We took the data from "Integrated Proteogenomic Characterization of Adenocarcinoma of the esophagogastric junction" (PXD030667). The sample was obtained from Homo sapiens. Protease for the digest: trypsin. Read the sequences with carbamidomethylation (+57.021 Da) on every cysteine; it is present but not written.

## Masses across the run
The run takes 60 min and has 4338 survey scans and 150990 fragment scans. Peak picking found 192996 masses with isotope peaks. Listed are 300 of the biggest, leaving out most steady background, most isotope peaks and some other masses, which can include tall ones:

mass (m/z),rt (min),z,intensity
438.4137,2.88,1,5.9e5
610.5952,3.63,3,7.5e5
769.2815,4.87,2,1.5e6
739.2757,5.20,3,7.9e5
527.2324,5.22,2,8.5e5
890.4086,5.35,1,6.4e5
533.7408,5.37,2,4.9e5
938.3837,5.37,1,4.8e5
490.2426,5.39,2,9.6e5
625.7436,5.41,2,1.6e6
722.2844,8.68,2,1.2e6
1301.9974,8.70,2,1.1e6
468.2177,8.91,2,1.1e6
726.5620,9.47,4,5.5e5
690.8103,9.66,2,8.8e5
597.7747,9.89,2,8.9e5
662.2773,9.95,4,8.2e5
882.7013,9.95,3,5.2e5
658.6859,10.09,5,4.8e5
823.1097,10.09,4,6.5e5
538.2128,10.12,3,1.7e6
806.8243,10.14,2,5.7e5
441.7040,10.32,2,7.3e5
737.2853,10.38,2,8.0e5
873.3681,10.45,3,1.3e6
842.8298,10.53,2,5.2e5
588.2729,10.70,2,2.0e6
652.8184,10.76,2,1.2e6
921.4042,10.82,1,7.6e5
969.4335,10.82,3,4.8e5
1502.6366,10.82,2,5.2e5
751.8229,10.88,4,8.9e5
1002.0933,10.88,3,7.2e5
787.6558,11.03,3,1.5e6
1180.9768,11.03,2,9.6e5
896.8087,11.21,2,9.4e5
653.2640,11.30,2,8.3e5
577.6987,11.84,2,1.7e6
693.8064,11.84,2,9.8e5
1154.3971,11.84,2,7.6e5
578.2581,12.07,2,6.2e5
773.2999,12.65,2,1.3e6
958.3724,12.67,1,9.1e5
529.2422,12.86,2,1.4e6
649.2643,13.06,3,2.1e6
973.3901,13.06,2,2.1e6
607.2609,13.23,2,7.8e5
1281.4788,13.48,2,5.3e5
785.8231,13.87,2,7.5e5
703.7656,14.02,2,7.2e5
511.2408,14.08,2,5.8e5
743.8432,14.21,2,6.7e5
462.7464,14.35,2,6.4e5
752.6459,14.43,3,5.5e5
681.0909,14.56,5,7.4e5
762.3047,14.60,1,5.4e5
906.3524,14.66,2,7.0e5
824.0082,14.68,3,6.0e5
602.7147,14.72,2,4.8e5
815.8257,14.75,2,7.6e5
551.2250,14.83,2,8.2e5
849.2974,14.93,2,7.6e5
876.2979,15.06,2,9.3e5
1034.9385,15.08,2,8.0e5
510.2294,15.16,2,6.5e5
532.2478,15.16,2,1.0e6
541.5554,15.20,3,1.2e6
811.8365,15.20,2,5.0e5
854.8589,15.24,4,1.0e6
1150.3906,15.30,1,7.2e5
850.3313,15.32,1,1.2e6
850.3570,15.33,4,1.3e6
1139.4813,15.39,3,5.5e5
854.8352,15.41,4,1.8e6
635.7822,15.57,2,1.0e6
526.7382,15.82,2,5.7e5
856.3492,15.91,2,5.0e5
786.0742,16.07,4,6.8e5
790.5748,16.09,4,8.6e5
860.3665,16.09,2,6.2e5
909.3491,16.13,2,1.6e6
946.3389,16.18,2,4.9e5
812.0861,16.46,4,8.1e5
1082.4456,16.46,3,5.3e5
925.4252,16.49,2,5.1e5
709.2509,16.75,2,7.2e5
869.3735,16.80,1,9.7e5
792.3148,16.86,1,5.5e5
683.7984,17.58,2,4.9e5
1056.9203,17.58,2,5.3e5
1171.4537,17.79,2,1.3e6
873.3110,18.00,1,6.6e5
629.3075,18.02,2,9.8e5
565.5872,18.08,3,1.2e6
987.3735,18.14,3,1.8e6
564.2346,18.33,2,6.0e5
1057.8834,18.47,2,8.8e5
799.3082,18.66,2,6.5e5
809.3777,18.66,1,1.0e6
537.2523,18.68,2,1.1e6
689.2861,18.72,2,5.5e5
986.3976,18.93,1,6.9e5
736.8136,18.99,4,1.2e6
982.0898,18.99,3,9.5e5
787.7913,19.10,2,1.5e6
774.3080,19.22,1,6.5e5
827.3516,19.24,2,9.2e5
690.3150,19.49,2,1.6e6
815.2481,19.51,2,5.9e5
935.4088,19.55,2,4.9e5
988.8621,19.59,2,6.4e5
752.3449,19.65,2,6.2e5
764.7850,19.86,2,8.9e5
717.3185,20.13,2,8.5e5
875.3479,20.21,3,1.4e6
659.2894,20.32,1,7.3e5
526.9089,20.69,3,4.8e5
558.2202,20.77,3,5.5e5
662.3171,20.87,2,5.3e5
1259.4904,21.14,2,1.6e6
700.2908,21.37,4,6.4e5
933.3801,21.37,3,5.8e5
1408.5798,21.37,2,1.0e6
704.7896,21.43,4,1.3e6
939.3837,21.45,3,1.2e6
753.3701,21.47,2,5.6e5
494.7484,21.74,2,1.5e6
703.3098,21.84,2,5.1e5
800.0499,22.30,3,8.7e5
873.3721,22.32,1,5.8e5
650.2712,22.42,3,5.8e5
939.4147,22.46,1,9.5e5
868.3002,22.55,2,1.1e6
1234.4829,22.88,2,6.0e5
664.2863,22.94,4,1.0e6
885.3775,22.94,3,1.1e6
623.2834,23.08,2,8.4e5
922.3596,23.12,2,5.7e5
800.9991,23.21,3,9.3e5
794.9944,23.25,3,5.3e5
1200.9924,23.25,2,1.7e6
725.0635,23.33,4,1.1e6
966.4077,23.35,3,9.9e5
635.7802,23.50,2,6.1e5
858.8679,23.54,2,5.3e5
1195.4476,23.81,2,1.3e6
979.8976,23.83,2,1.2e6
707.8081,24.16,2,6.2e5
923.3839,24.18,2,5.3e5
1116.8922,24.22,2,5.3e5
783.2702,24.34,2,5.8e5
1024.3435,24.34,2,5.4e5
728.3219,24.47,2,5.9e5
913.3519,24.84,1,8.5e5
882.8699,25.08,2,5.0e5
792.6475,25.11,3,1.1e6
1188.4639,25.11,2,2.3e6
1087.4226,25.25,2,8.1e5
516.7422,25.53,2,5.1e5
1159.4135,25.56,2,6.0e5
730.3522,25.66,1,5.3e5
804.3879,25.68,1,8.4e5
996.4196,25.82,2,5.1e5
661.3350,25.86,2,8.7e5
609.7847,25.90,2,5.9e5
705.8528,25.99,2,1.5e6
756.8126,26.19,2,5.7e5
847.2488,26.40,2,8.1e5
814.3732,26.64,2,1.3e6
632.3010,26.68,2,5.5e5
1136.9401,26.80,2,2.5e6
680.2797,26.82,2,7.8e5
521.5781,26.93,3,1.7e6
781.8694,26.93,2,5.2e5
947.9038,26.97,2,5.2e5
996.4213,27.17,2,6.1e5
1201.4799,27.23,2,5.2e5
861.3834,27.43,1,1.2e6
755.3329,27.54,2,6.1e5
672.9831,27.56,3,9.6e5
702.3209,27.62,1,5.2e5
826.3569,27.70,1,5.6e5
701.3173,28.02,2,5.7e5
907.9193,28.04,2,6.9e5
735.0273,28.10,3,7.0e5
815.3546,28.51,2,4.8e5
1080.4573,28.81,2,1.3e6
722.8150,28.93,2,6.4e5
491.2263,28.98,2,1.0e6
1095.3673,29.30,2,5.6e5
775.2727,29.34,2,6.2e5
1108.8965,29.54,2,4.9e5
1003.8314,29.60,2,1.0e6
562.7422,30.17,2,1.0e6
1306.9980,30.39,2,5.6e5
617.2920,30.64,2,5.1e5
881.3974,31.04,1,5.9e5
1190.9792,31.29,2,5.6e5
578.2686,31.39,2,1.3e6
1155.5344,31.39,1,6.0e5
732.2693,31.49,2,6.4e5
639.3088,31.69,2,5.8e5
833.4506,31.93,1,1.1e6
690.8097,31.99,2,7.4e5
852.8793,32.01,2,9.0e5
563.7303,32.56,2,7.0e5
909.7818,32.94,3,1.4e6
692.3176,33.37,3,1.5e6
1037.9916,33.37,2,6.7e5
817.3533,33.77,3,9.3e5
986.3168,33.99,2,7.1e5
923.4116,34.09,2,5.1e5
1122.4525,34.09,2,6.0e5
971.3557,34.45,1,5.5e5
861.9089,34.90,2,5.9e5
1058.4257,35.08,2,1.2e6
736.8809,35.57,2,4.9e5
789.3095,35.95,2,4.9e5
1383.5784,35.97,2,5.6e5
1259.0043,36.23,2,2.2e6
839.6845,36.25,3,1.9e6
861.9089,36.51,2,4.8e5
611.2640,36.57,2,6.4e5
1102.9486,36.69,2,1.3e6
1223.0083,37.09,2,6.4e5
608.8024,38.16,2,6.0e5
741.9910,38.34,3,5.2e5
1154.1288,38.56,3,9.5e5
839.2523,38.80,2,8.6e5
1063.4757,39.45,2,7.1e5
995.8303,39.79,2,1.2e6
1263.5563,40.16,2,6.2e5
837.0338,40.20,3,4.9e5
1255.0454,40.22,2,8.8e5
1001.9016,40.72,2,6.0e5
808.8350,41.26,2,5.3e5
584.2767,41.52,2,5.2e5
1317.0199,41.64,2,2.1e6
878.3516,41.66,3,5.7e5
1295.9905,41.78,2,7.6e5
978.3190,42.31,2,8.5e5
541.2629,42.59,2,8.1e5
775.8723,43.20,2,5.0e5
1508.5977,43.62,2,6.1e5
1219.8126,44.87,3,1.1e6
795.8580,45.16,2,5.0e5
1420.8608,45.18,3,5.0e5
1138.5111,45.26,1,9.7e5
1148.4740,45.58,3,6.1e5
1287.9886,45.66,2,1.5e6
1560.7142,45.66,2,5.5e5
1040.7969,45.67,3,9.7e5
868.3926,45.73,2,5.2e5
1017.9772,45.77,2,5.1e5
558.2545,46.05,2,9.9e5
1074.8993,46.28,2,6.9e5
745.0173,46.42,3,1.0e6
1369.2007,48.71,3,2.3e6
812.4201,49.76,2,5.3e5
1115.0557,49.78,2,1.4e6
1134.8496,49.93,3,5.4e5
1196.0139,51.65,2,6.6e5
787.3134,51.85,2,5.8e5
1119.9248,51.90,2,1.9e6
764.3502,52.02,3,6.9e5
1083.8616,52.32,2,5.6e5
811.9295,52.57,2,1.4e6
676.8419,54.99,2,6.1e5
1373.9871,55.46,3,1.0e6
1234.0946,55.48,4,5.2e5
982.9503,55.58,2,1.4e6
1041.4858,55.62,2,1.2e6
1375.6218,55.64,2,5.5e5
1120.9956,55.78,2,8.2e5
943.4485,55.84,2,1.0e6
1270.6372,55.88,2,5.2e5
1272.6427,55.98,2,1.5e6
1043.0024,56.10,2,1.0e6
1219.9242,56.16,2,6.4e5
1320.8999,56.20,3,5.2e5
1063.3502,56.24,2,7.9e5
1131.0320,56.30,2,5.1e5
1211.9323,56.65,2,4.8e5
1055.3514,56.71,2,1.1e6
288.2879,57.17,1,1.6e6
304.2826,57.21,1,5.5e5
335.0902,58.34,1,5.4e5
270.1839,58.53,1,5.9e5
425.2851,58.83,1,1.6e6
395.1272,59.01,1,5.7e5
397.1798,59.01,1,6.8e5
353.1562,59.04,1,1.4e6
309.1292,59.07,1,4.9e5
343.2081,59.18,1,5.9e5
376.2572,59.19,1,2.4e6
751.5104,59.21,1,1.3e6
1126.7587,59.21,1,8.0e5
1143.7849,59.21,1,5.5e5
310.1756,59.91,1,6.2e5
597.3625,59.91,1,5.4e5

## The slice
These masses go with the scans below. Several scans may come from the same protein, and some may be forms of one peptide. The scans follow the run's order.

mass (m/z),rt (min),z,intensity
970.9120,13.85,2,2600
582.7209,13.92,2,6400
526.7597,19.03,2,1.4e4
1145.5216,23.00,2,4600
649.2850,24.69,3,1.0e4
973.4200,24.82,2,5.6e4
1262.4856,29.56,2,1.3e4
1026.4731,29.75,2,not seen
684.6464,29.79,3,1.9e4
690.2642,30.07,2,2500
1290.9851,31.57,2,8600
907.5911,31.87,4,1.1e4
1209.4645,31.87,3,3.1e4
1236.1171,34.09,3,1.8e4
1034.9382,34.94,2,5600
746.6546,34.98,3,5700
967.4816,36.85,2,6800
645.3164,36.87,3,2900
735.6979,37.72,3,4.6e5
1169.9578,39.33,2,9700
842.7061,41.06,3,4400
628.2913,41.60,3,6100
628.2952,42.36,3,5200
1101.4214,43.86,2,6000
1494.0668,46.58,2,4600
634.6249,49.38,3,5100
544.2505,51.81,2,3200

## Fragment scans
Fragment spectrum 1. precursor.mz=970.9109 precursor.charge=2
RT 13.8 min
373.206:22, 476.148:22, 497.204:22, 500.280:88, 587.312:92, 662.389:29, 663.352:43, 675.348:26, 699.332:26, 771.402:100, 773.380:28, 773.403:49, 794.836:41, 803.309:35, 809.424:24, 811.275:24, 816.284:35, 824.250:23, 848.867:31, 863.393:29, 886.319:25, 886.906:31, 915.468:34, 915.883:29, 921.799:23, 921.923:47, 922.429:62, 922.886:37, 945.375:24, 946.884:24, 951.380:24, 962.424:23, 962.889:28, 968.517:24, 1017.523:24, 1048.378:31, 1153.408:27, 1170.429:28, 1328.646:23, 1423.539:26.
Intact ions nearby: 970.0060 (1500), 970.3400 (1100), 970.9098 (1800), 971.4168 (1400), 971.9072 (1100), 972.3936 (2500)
Explained peaks: [(500.280, "y4"), (587.312, "y5"), (699.332, "y14-H3PO4++"), (771.402, "y7"), (811.275, "b7"), (915.468, "y9"), (921.923, "precursor-H3PO4++"), (922.429, "precursor-H3PO4++ M+1"), (1153.408, "b11-NH3"), (1170.429, "b11"), (1328.646, "y13"), (1423.539, "b14-H2O")]
Top hit: TDTQS[Phospho]PTNTGSPSSPQQK - 85%

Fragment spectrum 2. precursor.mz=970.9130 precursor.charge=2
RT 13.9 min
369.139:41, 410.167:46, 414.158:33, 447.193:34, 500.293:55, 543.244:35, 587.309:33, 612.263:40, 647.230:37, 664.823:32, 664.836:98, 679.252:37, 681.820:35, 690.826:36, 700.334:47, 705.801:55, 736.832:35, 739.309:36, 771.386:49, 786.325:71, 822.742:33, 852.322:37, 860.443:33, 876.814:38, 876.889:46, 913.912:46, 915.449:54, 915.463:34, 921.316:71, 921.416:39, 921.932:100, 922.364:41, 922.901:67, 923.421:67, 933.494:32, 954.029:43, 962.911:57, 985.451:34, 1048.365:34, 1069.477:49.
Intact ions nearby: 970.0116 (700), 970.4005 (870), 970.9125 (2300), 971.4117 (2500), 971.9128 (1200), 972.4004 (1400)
The same precursor as scan 1 and at about the same time. The peaks in common include scan 1's y5, y7 and y9.
Explained peaks: [(587.309, "y5"), (612.263, "b6-H3PO4"), (664.823, "y13++"), (739.309, "y14-H2O++"), (771.386, "y7"), (915.449, "y9"), (921.932, "precursor-H3PO4++")]
Top hit: TDTQS[Phospho]PTNTGSPSSPQQK - 75%; else T[Phospho]DTQSPTNTGSPSSPQQK - 5%; else TDT[Phospho]QSPTNTGSPSSPQQK - 5%

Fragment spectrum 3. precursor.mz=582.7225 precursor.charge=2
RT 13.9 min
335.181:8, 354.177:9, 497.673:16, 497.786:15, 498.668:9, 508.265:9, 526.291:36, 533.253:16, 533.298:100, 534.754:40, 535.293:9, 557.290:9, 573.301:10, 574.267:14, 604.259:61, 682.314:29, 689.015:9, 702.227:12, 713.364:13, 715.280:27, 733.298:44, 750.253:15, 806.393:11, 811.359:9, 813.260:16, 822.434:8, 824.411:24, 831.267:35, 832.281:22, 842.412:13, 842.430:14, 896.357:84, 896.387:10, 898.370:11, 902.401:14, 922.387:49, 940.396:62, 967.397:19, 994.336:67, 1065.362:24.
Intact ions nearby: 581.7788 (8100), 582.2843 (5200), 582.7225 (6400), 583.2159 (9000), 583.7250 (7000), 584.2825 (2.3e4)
Explained peaks: [(497.673, "y8++"), (604.259, "y6-H3PO4"), (702.227, "y6"), (733.298, "y7-H3PO4"), (813.260, "y7-H2O"), (831.267, "y7"), (896.357, "y8-H3PO4"), (967.397, "y9-H3PO4"), (994.336, "y8"), (1065.362, "y9")]
Top hit: VAYEGS[Phospho]DSEK - 45%; else VAYEGSDS[Phospho]EK - 40%

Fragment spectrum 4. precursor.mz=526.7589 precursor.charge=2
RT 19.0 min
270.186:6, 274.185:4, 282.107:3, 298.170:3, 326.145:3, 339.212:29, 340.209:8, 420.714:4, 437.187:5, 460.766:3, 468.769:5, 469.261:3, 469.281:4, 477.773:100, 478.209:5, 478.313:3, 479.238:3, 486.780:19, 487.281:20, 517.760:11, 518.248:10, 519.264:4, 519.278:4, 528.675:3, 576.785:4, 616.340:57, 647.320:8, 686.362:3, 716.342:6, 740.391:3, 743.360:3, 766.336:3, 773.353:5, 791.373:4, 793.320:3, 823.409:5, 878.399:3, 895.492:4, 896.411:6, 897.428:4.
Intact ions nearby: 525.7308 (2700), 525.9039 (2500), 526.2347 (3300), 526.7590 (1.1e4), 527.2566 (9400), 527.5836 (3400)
Explained peaks: [(339.212, "b3-H3PO4"), (437.187, "b3"), (477.773, "precursor-H3PO4++"), (517.760, "precursor-H2O++"), (518.248, "precursor-NH3++"), (616.340, "y6"), (647.320, "b5"), (716.342, "b6-H2O"), (773.353, "b7-H2O"), (791.373, "b7"), (878.399, "b8")]
Top hit: S[Phospho]LRLPSGSR - 85%

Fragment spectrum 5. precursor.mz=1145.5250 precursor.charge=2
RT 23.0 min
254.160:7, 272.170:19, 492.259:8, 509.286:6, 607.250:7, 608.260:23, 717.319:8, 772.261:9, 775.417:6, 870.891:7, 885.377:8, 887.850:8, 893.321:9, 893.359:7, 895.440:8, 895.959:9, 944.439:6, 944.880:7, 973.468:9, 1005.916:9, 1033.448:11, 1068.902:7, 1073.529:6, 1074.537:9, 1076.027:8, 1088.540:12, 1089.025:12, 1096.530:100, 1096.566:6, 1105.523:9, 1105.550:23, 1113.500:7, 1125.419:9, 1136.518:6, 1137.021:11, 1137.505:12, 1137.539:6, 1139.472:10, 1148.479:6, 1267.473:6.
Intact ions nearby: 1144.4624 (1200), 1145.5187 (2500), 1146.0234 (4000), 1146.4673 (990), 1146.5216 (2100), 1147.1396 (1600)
Explained peaks: [(254.160, "y2-H2O"), (272.170, "y2"), (509.286, "y5-H3PO4"), (607.250, "y5"), (717.319, "y6-H2O"), (895.440, "y17-H3PO4++"), (944.439, "y17++"), (1033.448, "y9"), (1096.530, "precursor-H3PO4++"), (1136.518, "precursor-H2O++"), (1137.021, "precursor-NH3++")]
Top hit: TSVDTGQVSRPENPSQPAS[Phospho]PR - 60%

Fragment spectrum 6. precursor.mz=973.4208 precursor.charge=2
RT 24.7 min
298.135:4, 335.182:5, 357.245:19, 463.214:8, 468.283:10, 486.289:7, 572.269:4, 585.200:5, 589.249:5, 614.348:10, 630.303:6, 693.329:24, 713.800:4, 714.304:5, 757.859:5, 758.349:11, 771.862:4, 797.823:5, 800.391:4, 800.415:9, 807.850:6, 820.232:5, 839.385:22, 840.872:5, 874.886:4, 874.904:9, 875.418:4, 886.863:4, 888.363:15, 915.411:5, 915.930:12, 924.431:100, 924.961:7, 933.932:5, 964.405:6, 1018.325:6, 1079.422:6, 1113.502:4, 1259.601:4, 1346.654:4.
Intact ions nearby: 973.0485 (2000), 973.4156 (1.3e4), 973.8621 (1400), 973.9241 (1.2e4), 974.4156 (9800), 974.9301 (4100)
Explained peaks: [(298.135, "AEP internal"), (357.245, "y3"), (463.214, "b4"), (468.283, "y4-H2O"), (486.289, "y4"), (589.249, "b6-H3PO4"), (614.348, "y6"), (630.303, "y12++"), (693.329, "y14-H3PO4++"), (713.800, "y13++"), (714.304, "y13++ M+1"), (797.823, "y15-H2O++"), (800.415, "y8"), (839.385, "y16-H3PO4++"), (874.904, "y17-H3PO4++"), (888.363, "y16++"), (924.431, "precursor-H3PO4++"), (964.405, "precursor-H2O++"), (1018.325, "b9"), (1259.601, "y12")]
Top hit: VAYEGS[Phospho]DSEKGEGAEPLK - 98%

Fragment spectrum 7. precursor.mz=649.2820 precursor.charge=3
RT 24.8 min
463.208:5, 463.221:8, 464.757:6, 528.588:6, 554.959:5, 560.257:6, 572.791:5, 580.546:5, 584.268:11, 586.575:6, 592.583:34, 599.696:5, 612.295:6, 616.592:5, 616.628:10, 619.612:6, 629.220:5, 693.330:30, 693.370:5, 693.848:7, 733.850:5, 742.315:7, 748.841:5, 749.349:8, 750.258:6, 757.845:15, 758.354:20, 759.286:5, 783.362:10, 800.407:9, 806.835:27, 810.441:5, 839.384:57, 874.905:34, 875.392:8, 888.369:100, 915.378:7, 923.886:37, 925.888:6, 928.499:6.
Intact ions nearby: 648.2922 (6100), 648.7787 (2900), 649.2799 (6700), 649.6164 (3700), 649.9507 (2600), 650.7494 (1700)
The same neutral mass as scan 6, in a different charge state and at about the same time. Shared peaks include that scan's b4, y8 and y16++.
Explained peaks: [(463.221, "b4"), (464.757, "y9++"), (572.791, "y11++"), (592.583, "y16+++"), (616.628, "precursor-H3PO4+++"), (693.330, "y14-H3PO4++"), (742.315, "y14++"), (757.845, "y15-H3PO4++"), (800.407, "y8"), (806.835, "y15++"), (839.384, "y16-H3PO4++"), (874.905, "y17-H3PO4++"), (888.369, "y16++"), (915.378, "y17-NH3++"), (923.886, "y17++"), (928.499, "y9")]
Top hit: VAYEGS[Phospho]DSEKGEGAEPLK - 80%; else VAYEGSDS[Phospho]EKGEGAEPLK - 10%

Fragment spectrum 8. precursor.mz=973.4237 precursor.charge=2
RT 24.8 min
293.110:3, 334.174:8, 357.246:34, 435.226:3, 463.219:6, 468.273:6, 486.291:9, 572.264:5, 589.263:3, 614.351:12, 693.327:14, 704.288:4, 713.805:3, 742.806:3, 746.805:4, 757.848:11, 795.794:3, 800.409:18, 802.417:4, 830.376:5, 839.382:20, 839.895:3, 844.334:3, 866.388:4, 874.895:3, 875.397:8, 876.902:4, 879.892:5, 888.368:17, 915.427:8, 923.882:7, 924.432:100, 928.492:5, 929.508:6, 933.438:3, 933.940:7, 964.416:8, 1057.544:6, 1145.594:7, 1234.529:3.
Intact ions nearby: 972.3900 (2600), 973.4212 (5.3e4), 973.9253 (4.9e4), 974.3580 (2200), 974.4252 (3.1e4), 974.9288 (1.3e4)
Same precursor as scan 6 and at about the same time. The peaks in common include scan 6's b4, y3, y4, y6, y8, y13++ and y16++.
Explained peaks: [(293.110, "YE internal"), (334.174, "b3"), (357.246, "y3"), (463.219, "b4"), (468.273, "y4-H2O"), (486.291, "y4"), (589.263, "b6-H3PO4"), (614.351, "y6"), (693.327, "y14-H3PO4++"), (704.288, "b7-H3PO4"), (713.805, "y13++"), (757.848, "y15-H3PO4++"), (800.409, "y8"), (839.382, "y16-H3PO4++"), (874.895, "y17-H3PO4++"), (888.368, "y16++"), (923.882, "y17++"), (924.432, "precursor-H3PO4++"), (928.492, "y9"), (964.416, "precursor-H2O++"), (1057.544, "y10"), (1234.529, "b12-H3PO4")]
Top hit: VAYEGS[Phospho]DSEKGEGAEPLK - 90%; else VAYEGSDS[Phospho]EKGEGAEPLK - 10%

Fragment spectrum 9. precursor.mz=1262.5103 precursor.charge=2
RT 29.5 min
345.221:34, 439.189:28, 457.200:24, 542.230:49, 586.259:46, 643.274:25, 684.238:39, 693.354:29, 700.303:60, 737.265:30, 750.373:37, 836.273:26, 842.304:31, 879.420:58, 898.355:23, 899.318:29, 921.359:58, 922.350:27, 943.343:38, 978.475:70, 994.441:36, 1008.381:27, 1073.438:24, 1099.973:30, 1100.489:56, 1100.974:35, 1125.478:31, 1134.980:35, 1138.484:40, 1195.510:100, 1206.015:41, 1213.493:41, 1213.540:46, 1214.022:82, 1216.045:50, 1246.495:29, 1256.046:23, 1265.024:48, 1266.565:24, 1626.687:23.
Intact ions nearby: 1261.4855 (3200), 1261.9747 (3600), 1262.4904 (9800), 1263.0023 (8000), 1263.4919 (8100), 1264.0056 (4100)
Explained peaks: [(345.221, "y3"), (439.189, "b5-H3PO4"), (586.259, "b6-H3PO4"), (684.238, "b6"), (693.354, "y7"), (700.303, "b7-H3PO4"), (750.373, "y8"), (879.420, "y9"), (899.318, "b8"), (994.441, "y10"), (1099.973, "y24++"), (1138.484, "y12"), (1195.510, "y13"), (1213.540, "precursor-H3PO4++"), (1266.565, "y14")]
Top hit: SAS[Phospho]PNFNTSGGASAGGSDEGSSSSLGR - 85%; else S[Phospho]ASPNFNTSGGASAGGSDEGSSSSLGR - 10%

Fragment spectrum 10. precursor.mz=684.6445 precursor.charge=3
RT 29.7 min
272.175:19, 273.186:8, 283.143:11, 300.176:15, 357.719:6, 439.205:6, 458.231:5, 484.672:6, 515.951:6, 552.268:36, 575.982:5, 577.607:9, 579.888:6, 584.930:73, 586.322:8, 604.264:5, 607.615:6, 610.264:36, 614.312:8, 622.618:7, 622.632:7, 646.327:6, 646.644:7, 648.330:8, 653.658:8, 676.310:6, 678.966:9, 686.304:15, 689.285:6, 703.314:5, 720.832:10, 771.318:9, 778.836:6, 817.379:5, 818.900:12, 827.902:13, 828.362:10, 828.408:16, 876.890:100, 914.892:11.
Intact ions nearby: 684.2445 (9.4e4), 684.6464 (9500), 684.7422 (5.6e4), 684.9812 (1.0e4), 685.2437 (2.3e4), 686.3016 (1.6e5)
Explained peaks: [(272.175, "a2"), (300.176, "b2"), (357.719, "y6++"), (458.231, "y4"), (584.930, "y15+++"), (586.322, "y5"), (678.966, "precursor-NH3+++"), (778.836, "y13++"), (827.902, "y15-H3PO4++"), (828.362, "y14++"), (828.408, "y15-H3PO4++ M+1"), (876.890, "y15++")]
Top hit: WLPVQES[Phospho]STDDKKPGER - 40%; else WLPVQESS[Phospho]TDDKKPGER - 35%; else WLPVQESST[Phospho]DDKKPGER - 15%

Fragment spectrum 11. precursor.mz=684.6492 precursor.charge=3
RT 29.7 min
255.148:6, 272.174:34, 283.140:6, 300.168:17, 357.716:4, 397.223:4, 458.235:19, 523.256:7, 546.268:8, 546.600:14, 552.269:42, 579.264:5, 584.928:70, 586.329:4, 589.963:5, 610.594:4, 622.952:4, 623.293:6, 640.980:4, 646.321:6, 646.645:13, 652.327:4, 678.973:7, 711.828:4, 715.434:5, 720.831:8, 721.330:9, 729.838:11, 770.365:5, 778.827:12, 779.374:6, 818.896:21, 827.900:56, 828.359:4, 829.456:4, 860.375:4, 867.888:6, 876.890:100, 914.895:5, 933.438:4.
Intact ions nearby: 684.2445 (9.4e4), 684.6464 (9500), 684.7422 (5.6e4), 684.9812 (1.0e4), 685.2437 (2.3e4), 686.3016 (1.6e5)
Explained peaks: [(272.174, "a2"), (300.168, "b2"), (357.716, "y6++"), (397.223, "b3"), (458.235, "y4"), (584.928, "y15+++"), (586.329, "y5"), (678.973, "precursor-NH3+++"), (729.838, "y13-H3PO4++"), (778.827, "y13++"), (779.374, "y14-H3PO4++"), (827.900, "y15-H3PO4++"), (828.359, "y14++"), (829.456, "y7"), (867.888, "y15-H2O++"), (876.890, "y15++"), (933.438, "y16++")]
Top hit: WLPVQESS[Phospho]TDDKKPGER - 45%; else WLPVQES[Phospho]STDDKKPGER - 40%; else WLPVQESST[Phospho]DDKKPGER - 10%

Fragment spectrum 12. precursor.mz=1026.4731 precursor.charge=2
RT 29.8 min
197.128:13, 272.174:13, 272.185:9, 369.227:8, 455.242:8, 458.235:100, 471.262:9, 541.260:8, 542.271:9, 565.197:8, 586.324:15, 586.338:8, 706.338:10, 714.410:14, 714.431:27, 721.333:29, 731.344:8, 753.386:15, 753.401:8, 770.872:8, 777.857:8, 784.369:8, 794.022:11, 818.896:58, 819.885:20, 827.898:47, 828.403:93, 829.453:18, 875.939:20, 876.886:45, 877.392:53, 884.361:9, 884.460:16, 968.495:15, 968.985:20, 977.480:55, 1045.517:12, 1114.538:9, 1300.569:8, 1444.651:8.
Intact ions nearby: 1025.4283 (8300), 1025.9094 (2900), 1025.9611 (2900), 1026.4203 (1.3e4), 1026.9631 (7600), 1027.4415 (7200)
Explained peaks: [(197.128, "PV internal"), (272.174, "a2"), (369.227, "a3"), (458.235, "y4"), (541.260, "PVQES internal"), (586.324, "y5"), (753.386, "b6"), (827.898, "y15-H3PO4++"), (828.403, "y15-H3PO4++ M+1"), (829.453, "y7"), (876.886, "y15++"), (877.392, "y15++ M+1"), (977.480, "precursor-H3PO4++"), (1045.517, "y9"), (1114.538, "y10-H3PO4")]
Top hit: WLPVQESS[Phospho]TDDKKPGER - 75%; else WLPVQES[Phospho]STDDKKPGER - 20%

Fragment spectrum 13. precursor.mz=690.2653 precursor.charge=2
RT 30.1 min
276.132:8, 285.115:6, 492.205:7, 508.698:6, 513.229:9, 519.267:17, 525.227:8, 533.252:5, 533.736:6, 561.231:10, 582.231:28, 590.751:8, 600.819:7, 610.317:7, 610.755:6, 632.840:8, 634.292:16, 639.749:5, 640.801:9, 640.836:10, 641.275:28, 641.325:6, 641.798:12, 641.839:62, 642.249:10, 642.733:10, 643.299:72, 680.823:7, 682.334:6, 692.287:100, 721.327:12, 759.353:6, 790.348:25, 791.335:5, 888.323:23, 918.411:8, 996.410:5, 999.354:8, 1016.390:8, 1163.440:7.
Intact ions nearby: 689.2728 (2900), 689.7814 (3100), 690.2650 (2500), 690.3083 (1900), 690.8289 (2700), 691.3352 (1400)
Explained peaks: [(492.205, "b4"), (508.698, "y8++"), (519.267, "y4"), (533.252, "y9-H3PO4++"), (561.231, "b5-H3PO4"), (582.231, "y9++"), (590.751, "y10-H3PO4++"), (634.292, "y5"), (639.749, "y10++"), (641.275, "precursor-H3PO4++"), (721.327, "y6"), (790.348, "y7-H3PO4"), (888.323, "y7"), (918.411, "y8-H3PO4"), (999.354, "y8-NH3"), (1016.390, "y8"), (1163.440, "y9")]
Top hit: TDFQS[Phospho]SDCLAR - 95%

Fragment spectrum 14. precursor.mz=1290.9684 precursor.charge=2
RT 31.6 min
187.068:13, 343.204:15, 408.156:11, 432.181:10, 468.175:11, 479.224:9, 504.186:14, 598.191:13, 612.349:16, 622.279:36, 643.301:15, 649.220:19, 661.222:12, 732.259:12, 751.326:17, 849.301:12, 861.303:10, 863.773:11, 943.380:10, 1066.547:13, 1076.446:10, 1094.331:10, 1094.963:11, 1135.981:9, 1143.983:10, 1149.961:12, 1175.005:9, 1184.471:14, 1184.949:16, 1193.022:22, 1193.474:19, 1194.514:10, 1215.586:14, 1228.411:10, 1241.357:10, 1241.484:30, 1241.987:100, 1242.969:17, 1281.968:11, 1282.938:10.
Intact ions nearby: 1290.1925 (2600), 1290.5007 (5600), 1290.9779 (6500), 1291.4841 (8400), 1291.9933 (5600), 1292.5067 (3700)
Explained peaks: [(622.279, "y6-H3PO4"), (649.220, "y5"), (661.222, "b6"), (732.259, "b7"), (751.326, "y7-H3PO4"), (849.301, "y7"), (861.303, "b8"), (1076.446, "y9"), (1241.987, "precursor-H3PO4++"), (1281.968, "precursor-H2O++")]
Top hit: TEGDEEAEEEQEENLEAS[Phospho]GDYK - 90%

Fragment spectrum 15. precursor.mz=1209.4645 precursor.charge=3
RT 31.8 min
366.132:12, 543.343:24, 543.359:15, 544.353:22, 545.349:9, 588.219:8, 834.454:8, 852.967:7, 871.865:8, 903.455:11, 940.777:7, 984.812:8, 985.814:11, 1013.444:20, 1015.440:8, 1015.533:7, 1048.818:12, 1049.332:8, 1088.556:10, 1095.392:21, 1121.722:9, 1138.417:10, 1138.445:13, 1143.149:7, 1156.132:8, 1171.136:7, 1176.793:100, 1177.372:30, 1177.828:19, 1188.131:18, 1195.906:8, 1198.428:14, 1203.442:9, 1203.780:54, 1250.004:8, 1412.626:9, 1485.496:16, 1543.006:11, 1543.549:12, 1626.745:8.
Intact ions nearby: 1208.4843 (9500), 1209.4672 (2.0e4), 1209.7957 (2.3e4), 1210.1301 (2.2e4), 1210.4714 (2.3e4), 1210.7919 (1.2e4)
Explained peaks: [(543.343, "y5"), (588.219, "b5"), (940.777, "b15++"), (1015.533, "y9"), (1048.818, "b17++"), (1176.793, "precursor-H3PO4+++"), (1177.372, "b19++"), (1203.442, "precursor-H2O+++"), (1203.780, "precursor-NH3+++"), (1250.004, "y21++")]
Top hit: VDEEDS[Phospho]DEESHHDEM[Oxidation]SEQEEELEDDPTVVK - 45%; else VDEEDSDEES[Phospho]HHDEM[Oxidation]SEQEEELEDDPTVVK - 10%

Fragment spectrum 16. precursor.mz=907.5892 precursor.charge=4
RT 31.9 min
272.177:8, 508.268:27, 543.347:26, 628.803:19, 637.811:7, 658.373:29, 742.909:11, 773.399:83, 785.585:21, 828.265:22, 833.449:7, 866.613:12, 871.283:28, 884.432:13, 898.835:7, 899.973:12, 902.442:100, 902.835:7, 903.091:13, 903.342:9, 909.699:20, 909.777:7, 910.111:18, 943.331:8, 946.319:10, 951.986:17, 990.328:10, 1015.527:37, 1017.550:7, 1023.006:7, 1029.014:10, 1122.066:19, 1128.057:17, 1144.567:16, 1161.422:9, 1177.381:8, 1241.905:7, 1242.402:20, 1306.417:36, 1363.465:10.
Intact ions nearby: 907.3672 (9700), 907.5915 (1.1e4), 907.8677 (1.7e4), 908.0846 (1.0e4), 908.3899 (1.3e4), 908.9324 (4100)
Explained peaks: [(272.177, "y5++"), (508.268, "y9++"), (543.347, "y5"), (658.373, "y6"), (773.399, "y7"), (828.265, "b20+++"), (871.283, "b21+++"), (884.432, "y8-H2O"), (902.442, "y8"), (902.835, "precursor-H2O++++"), (903.091, "precursor-NH3++++"), (903.342, "y22+++"), (951.986, "b23+++"), (990.328, "b24+++"), (1015.527, "y9"), (1144.567, "y10"), (1177.381, "b19++"), (1241.905, "b20++"), (1242.402, "b20++ M+1"), (1306.417, "b21++")]
Top hit: VDEEDSDEESHHDEM[Oxidation]S[Phospho]EQEEELEDDPTVVK via the M+1 peak - 35%; else VDEEDS[Phospho]DEESHHDEM[Oxidation]SEQEEELEDDPTVVK via the M+1 peak - 30%; else VDEEDSDEES[Phospho]HHDEM[Oxidation]SEQEEELEDDPTVVK via the M+1 peak - 25%

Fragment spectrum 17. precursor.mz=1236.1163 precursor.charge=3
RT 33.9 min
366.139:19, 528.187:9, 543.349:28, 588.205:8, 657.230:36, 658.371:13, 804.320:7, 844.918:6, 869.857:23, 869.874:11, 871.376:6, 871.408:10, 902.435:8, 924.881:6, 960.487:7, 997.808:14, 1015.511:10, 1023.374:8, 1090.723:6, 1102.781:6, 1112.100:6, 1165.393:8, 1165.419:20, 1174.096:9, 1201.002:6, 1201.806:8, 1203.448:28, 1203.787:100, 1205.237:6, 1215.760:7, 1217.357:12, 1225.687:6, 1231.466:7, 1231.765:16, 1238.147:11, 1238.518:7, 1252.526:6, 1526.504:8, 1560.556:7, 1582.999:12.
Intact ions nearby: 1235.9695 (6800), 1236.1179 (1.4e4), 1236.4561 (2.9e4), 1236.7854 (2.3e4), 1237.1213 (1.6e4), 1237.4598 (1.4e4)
Explained peaks: [(543.349, "y5"), (588.205, "b5"), (657.230, "b6-H3PO4"), (658.371, "y6"), (902.435, "y8"), (1015.511, "y9"), (1203.448, "precursor-H3PO4+++"), (1203.787, "precursor-H3PO4+++ M+1"), (1217.357, "b19++")]
Top hit: VDEEDS[Phospho]DEESHHDEM[Oxidation]S[Phospho]EQEEELEDDPTVVK - 25%; else VDEEDSDEES[Phospho]HHDEM[Oxidation]S[Phospho]EQEEELEDDPTVVK - 20%; else VDEEDS[Phospho]DEES[Phospho]HHDEM[Oxidation]SEQEEELEDDPTVVK - 15%

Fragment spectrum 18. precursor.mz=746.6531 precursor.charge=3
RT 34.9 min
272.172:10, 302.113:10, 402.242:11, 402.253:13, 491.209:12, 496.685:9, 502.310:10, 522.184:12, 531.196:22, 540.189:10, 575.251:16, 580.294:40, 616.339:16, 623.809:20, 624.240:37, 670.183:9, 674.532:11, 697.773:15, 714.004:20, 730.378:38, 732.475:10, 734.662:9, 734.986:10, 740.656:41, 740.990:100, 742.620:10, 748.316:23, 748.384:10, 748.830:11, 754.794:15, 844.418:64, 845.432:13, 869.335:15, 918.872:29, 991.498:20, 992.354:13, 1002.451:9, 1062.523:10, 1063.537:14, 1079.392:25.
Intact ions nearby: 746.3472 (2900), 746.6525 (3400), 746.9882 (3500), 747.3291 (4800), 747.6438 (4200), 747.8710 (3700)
Explained peaks: [(302.113, "WD internal"), (402.242, "y3"), (491.209, "b8-H3PO4++"), (496.685, "b7++"), (531.196, "b8-H2O++"), (540.189, "b8++"), (575.251, "b10-H3PO4++"), (580.294, "y10++"), (616.339, "y5"), (623.809, "y11++"), (624.240, "b10++"), (697.773, "b11++"), (714.004, "precursor-H3PO4+++"), (730.378, "y6"), (740.656, "precursor-H2O+++"), (740.990, "precursor-NH3+++"), (754.794, "b12++"), (844.418, "y7"), (869.335, "b14++"), (918.872, "b15++"), (991.498, "y8"), (992.354, "b7"), (1062.523, "y9"), (1079.392, "b8")]
Top hit: ETRHS[Phospho]WDSPAFNNDVVQR - 70%; else ET[Phospho]RHSWDSPAFNNDVVQR - 30%

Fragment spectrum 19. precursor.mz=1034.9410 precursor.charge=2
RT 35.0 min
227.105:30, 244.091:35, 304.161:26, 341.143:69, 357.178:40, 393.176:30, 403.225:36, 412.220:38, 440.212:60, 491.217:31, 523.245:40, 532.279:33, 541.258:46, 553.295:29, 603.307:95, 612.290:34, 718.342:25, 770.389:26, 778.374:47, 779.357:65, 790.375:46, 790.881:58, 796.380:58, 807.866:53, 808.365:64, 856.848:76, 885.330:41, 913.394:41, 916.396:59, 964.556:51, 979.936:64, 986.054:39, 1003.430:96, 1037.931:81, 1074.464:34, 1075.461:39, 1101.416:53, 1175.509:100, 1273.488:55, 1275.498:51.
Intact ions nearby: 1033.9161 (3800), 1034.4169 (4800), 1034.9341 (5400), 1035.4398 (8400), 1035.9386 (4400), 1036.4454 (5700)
Explained peaks: [(244.091, "b2"), (304.161, "y2"), (341.143, "PEN internal"), (357.178, "b3"), (403.225, "y3"), (440.212, "PENV internal"), (532.279, "y4"), (541.258, "PENVT internal"), (603.307, "y5"), (718.342, "y6"), (778.374, "b7-H2O"), (779.357, "b7-NH3"), (796.380, "b7"), (807.866, "y15-H3PO4++"), (808.365, "y15-H3PO4++ M+1"), (856.848, "y15++"), (885.330, "y7"), (913.394, "y16++"), (916.396, "y8-H3PO4"), (1003.430, "y9-H3PO4"), (1074.464, "y10-H3PO4"), (1075.461, "y10-H3PO4 M+1"), (1101.416, "y9"), (1175.509, "y11-H3PO4"), (1273.488, "y11")]
Top hit: ENLPENVTASES[Phospho]DAEVER - 98%

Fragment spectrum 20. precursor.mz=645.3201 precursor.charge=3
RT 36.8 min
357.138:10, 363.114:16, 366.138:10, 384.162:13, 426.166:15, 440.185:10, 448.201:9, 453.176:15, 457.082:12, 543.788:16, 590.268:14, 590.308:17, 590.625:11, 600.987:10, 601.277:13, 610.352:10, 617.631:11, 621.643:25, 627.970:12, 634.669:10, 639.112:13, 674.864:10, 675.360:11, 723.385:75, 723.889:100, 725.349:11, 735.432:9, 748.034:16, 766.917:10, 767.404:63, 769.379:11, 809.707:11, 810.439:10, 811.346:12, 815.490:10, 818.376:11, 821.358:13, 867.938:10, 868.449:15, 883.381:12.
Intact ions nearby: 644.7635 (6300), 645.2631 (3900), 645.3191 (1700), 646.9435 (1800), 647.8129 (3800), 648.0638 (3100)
Explained peaks: [(674.864, "y13++"), (675.360, "y13++ M+1"), (723.385, "y14++"), (723.889, "y14++ M+1"), (766.917, "y15++"), (810.439, "y16++")]
Top hit: EANSSPGLGTPLKS[Phospho]PSLAK - 45%; else EANSSPGLGTPLKSPS[Phospho]LAK - 10%; else EANSSPGLGT[Phospho]PLKSPSLAK - 5%

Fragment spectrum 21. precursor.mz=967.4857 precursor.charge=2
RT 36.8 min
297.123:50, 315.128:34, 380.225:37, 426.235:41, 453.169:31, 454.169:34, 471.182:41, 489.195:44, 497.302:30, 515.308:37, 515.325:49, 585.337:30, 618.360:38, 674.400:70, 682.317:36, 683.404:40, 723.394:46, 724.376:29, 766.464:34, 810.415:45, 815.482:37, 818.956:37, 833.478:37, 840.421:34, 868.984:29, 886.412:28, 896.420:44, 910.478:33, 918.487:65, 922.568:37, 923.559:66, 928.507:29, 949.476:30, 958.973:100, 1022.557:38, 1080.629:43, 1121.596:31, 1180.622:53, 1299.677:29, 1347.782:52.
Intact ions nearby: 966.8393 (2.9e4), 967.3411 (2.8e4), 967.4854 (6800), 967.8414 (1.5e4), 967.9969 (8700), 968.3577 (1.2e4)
Explained peaks: [(297.123, "b3-H2O"), (315.128, "b3"), (426.235, "PGLGT internal"), (471.182, "b5-H2O"), (489.195, "b5"), (497.302, "y5-H2O"), (515.325, "y5"), (674.400, "y14-H3PO4++"), (682.317, "y6"), (723.394, "y14++"), (810.415, "y7"), (896.420, "b10-H2O"), (918.487, "precursor-H3PO4++"), (922.568, "y9-H3PO4"), (958.973, "precursor-NH3++"), (1080.629, "y11-H3PO4"), (1121.596, "y10"), (1347.782, "y14-H3PO4")]
Top hit: EANSSPGLGTPLKS[Phospho]PSLAK - 85%; else EANSSPGLGTPLKSPS[Phospho]LAK - 5%

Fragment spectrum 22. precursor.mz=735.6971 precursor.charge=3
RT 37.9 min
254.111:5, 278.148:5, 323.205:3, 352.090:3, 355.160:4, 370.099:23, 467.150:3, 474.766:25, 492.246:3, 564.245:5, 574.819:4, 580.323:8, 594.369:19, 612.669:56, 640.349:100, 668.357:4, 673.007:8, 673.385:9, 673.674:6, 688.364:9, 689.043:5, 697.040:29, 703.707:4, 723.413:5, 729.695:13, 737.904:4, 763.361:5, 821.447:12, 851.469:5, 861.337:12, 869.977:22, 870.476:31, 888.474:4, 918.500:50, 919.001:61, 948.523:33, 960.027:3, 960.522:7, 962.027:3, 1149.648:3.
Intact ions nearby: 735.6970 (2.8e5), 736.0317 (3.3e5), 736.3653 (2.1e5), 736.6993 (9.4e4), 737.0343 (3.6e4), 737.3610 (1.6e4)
Explained peaks: [(564.245, "y10-NH3++"), (729.695, "precursor-H2O+++"), (948.523, "b8")]
Top hit: YQVLLSLMLSS[Phospho]QTKDQVTA - 10%; else YQVLLSLMLS[Phospho]SQTKDQVTA - 5%; else YQVLLSLMLSSQT[Phospho]KDQVTA - 5%; else YQVLLSLMLSSQTKDQVT[Phospho]A - 5%

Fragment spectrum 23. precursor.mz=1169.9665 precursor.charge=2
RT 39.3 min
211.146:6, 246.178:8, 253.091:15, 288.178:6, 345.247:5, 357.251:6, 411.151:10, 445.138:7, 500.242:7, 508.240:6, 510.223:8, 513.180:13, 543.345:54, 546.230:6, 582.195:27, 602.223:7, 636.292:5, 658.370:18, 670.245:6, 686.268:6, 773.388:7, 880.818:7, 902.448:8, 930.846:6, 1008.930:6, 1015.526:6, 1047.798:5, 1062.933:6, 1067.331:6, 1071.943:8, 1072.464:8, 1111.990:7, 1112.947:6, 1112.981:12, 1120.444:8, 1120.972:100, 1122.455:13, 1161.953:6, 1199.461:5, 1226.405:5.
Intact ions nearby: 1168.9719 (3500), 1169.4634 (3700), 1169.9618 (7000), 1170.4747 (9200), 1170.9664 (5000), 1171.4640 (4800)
Explained peaks: [(246.178, "y2"), (253.091, "b2"), (345.247, "y3"), (513.180, "b4"), (543.345, "y5"), (582.195, "b5-H3PO4"), (658.370, "y6"), (670.245, "b11-H3PO4++"), (773.388, "y7"), (902.448, "y8"), (1015.526, "y9"), (1120.972, "precursor-H3PO4++"), (1226.405, "b10-H3PO4")]
Top hit: HDEMS[Phospho]EQEEELEDDPTVVK - 99%

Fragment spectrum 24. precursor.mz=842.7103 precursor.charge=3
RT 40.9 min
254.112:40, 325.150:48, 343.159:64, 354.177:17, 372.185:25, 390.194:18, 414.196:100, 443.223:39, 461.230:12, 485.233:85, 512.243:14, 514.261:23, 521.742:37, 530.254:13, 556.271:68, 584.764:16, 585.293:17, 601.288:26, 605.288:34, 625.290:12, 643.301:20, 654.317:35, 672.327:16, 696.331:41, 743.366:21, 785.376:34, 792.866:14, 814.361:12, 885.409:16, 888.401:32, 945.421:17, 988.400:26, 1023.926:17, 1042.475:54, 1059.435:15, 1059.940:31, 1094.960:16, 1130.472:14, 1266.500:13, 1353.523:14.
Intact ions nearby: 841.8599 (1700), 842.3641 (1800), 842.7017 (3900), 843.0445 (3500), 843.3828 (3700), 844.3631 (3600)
Explained peaks: none
Top hit: not identified

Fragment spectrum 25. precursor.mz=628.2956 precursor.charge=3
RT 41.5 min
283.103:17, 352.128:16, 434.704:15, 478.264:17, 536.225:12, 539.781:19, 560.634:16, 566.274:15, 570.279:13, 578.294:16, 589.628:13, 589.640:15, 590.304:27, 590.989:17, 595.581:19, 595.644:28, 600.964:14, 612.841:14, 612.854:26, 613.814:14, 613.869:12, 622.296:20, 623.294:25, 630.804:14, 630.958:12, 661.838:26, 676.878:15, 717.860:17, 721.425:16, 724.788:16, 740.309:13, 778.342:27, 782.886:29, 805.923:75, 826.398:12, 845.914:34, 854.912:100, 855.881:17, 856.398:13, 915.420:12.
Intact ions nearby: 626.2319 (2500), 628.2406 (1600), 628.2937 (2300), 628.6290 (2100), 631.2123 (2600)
Explained peaks: [(434.704, "y7++"), (539.781, "y9++"), (570.279, "y15+++"), (595.644, "precursor-H3PO4+++"), (612.854, "y11-H3PO4++"), (622.296, "precursor-H2O+++"), (661.838, "y11++"), (676.878, "y12-H3PO4++"), (740.309, "y6"), (782.886, "y13++"), (805.923, "y15-H3PO4++"), (826.398, "y14++"), (845.914, "y15-H2O++"), (854.912, "y15++")]
Top hit: SSGSNQPFPIKPLS[Phospho]ESK - 50%; else SSGSNQPFPIKPLSES[Phospho]K - 45%

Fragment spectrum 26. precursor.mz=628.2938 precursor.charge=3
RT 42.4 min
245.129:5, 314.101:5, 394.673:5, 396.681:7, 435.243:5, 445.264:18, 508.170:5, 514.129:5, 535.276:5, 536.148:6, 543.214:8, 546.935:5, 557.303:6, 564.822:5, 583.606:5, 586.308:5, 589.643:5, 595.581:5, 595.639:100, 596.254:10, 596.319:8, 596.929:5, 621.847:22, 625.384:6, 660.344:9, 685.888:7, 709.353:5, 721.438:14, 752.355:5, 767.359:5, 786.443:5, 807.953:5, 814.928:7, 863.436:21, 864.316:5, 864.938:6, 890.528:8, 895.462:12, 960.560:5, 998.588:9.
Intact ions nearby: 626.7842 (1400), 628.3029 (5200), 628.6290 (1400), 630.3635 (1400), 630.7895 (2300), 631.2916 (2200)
Explained peaks: [(543.214, "b6-H3PO4"), (564.822, "y10-NH3++"), (595.639, "precursor-H3PO4+++"), (621.847, "y11++"), (660.344, "y6"), (685.888, "y12++"), (752.355, "b14-NH3++"), (814.928, "y15++"), (998.588, "y9")]
Top hit: S[Phospho]SGSNQPFPIKPLSESK - 50%; else SS[Phospho]GSNQPFPIKPLSESK - 35%

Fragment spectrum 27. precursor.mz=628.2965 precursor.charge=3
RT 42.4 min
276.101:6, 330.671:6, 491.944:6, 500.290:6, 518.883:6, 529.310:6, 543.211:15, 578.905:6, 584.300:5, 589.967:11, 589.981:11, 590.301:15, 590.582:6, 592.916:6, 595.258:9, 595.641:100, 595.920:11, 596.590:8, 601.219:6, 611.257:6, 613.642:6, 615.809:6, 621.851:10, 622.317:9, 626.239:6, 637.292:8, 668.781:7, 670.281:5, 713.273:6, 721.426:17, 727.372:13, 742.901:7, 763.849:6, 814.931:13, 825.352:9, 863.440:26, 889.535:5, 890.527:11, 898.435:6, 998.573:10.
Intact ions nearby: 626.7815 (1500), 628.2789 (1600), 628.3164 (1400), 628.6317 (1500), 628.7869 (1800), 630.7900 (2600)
Explained peaks: [(543.211, "b6-H3PO4"), (595.641, "precursor-H3PO4+++"), (621.851, "y11++"), (742.901, "y13++"), (814.931, "y15++"), (998.573, "y9")]
Top hit: S[Phospho]SGSNQPFPIKPLSESK - 45%; else SS[Phospho]GSNQPFPIKPLSESK - 40%

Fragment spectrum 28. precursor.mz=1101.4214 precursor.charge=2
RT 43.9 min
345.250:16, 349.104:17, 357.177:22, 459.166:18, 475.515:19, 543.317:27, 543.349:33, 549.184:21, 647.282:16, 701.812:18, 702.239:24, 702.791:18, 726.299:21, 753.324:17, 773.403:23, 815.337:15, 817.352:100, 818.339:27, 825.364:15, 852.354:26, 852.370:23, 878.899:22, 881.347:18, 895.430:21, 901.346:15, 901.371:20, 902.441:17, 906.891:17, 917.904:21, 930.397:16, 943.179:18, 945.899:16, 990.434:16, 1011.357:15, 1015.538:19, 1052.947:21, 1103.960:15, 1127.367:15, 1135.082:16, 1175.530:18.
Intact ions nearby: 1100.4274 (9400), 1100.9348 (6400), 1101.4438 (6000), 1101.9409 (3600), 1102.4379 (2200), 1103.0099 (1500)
Against scan 23, the neutral mass is about 137.09 Da lighter. Recurring here: scan 23's y3, y5, y7, y8 and y9.
Explained peaks: [(345.250, "y3"), (543.349, "y5"), (702.239, "b6-H3PO4"), (773.403, "y7"), (902.441, "y8"), (1015.538, "y9")]
Top hit: DEMS[Phospho]EQEEELEDDPTVVK - 90%

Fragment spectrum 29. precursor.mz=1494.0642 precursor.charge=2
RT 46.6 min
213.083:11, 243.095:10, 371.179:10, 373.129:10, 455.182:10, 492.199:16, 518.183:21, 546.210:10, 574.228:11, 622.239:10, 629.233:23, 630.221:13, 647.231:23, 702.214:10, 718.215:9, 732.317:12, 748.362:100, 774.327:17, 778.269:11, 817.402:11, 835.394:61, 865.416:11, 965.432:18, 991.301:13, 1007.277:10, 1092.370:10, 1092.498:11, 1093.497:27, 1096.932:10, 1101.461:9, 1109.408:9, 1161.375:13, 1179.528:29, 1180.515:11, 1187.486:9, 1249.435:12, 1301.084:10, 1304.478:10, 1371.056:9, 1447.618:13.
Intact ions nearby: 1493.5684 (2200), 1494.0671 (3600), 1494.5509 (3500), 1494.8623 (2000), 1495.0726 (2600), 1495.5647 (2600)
Explained peaks: [(647.231, "b5"), (748.362, "y6"), (778.269, "b6"), (835.394, "y7"), (1092.498, "y9"), (1093.497, "y9 M+1"), (1179.528, "y10"), (1249.435, "b11-H2O")]
Top hit: EEICDMDSSEAMS[Phospho]LESQESPNENFK via the M+1 peak - 65%; else EEICDMDS[Phospho]SEAMSLESQESPNENFK via the M+1 peak - 10%; else EEICDMDSS[Phospho]EAMSLESQESPNENFK via the M+1 peak - 10%

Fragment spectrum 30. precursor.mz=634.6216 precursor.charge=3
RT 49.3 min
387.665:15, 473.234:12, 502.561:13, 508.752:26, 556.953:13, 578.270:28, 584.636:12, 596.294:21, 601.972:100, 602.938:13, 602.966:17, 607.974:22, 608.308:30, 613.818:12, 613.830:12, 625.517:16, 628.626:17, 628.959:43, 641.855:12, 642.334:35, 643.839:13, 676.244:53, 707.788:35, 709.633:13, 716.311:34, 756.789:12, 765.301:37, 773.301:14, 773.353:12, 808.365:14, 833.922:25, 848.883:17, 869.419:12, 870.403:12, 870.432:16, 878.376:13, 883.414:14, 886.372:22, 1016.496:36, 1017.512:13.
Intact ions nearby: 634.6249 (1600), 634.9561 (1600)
Explained peaks: [(473.234, "PIFD internal"), (508.752, "y8++"), (578.270, "b6-H3PO4"), (601.972, "precursor-H3PO4+++"), (613.830, "y10++"), (628.626, "precursor-H2O+++"), (628.959, "precursor-NH3+++"), (642.334, "y11++"), (676.244, "b6"), (707.788, "b12++"), (716.311, "b13-H3PO4++"), (756.789, "b13-NH3++"), (765.301, "b13++"), (773.301, "b7"), (833.922, "y15-H3PO4++"), (869.419, "y7"), (878.376, "b15++"), (886.372, "b8"), (1016.496, "y8")]
Top hit: HS[Phospho]NSLGPIFDHEDLLK - 55%; else HSNS[Phospho]LGPIFDHEDLLK - 45%

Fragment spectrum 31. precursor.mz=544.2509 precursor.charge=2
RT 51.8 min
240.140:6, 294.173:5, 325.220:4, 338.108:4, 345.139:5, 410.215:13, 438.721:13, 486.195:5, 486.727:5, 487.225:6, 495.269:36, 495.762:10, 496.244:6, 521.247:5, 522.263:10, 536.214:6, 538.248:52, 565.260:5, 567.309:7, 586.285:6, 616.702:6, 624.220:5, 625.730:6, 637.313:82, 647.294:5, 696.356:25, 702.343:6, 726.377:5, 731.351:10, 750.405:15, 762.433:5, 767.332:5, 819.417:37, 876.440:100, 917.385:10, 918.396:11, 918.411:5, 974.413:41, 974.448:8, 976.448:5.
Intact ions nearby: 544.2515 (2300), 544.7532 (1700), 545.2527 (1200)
Explained peaks: [(294.173, "y2"), (338.108, "b3"), (410.215, "y7-H3PO4++"), (438.721, "y8-H3PO4++"), (495.269, "precursor-H3PO4++"), (538.248, "y4"), (567.309, "b6-H3PO4"), (637.313, "y5"), (696.356, "b7-H3PO4"), (750.405, "y6"), (819.417, "y7-H3PO4"), (876.440, "y8-H3PO4"), (917.385, "y7"), (918.396, "y7 M+1"), (974.413, "y8")]
Top hit: LGS[Phospho]LVDEFK - 99%

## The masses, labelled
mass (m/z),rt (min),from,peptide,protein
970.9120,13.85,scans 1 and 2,TDTQS[Phospho]PTNTGSPSSPQQK,PDZD2
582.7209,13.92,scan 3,VAYEGS[Phospho]DSEK (site uncertain),NTHL1
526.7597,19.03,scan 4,S[Phospho]LRLPSGSR,-
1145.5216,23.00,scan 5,TSVDTGQVSRPENPSQPAS[Phospho]PR (uncertain),"PDZD2, if the peptide is right"
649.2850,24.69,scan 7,VAYEGS[Phospho]DSEKGEGAEPLK (site uncertain),NTHL1
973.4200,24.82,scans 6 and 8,VAYEGS[Phospho]DSEKGEGAEPLK,NTHL1
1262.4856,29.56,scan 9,SAS[Phospho]PNFNTSGGASAGGSDEGSSSSLGR (site uncertain),PDZD2
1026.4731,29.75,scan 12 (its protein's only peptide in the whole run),WLPVQESS[Phospho]TDDKKPGER (site uncertain),SPCS1 (rests on one peptide)
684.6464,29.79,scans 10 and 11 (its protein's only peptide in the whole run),WLPVQESS[Phospho]TDDKKPGER (site uncertain),SPCS1 (rests on one peptide)
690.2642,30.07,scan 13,TDFQS[Phospho]SDCLAR,PDZD2
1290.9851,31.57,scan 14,TEGDEEAEEEQEENLEAS[Phospho]GDYK,XRCC6
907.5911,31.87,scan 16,VDEEDSDEESHHDEM[Oxidation]S[Phospho]EQEEELEDDPTVVK via the M+1 peak (site uncertain),MTRES1
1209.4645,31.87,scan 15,VDEEDS[Phospho]DEESHHDEM[Oxidation]SEQEEELEDDPTVVK (only a guess),"MTRES1, if the peptide is right"
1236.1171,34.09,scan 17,VDEEDS[Phospho]DEESHHDEM[Oxidation]S[Phospho]EQEEELEDDPTVVK (only a guess),"MTRES1, if the peptide is right"
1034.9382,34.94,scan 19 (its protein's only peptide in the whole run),ENLPENVTASES[Phospho]DAEVER,NLRP2 (rests on one peptide)
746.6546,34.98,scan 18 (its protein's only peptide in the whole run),ETRHS[Phospho]WDSPAFNNDVVQR (site uncertain),IQSEC2 (rests on one peptide)
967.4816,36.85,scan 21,EANSSPGLGTPLKS[Phospho]PSLAK (site uncertain),PDZD2
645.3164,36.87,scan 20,EANSSPGLGTPLKS[Phospho]PSLAK (only a guess),"PDZD2, if the peptide is right"
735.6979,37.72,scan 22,YQVLLSLMLSS[Phospho]QTKDQVTA (only a guess),"NTHL1, if the peptide is right"
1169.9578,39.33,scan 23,HDEMS[Phospho]EQEEELEDDPTVVK,MTRES1
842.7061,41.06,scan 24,unknown,-
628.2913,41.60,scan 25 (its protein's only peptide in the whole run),SSGSNQPFPIKPLS[Phospho]ESK (site uncertain),ZDHHC20 (rests on one peptide)
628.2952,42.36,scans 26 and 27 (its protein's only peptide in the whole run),S[Phospho]SGSNQPFPIKPLSESK (site uncertain),ZDHHC20 (rests on one peptide)
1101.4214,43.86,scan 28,DEMS[Phospho]EQEEELEDDPTVVK,MTRES1
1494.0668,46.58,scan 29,EEICDMDSSEAMS[Phospho]LESQESPNENFK via the M+1 peak (site uncertain),RIF1
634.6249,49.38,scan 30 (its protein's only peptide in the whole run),HS[Phospho]NSLGPIFDHEDLLK (site uncertain),LRRK2 (rests on one peptide)
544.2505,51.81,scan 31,LGS[Phospho]LVDEFK,XRCC6

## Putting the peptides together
- Scans 1, 2, 9, 13 and 21: 4 peptides of PDZ domain-containing protein 2 (PDZD2, O15018). These scans cover residues 316-326, 690-716, 837-855 and 1093-1110 of its 2839 residues. Scans 5 and 20 may belong here too.
- Scans 3, 6, 7 and 8: 2 peptides of Endonuclease III-like protein 1 (NTHL1, P78549). These scans cover residues 58-75 of its 304 residues. Scan 22 may belong here too.
- Scans 14 and 31: 2 peptides of X-ray repair cross-complementing protein 6 (XRCC6, P12956). These scans cover residues 10-31 and 518-526 of its 609 residues.
- Scans 16, 23 and 28: 3 peptides of Mitochondrial transcription rescue factor 1 (MTRES1, Q9P0P8). These scans cover residues 101-130 of its 240 residues. Scans 15 and 17 may belong here too.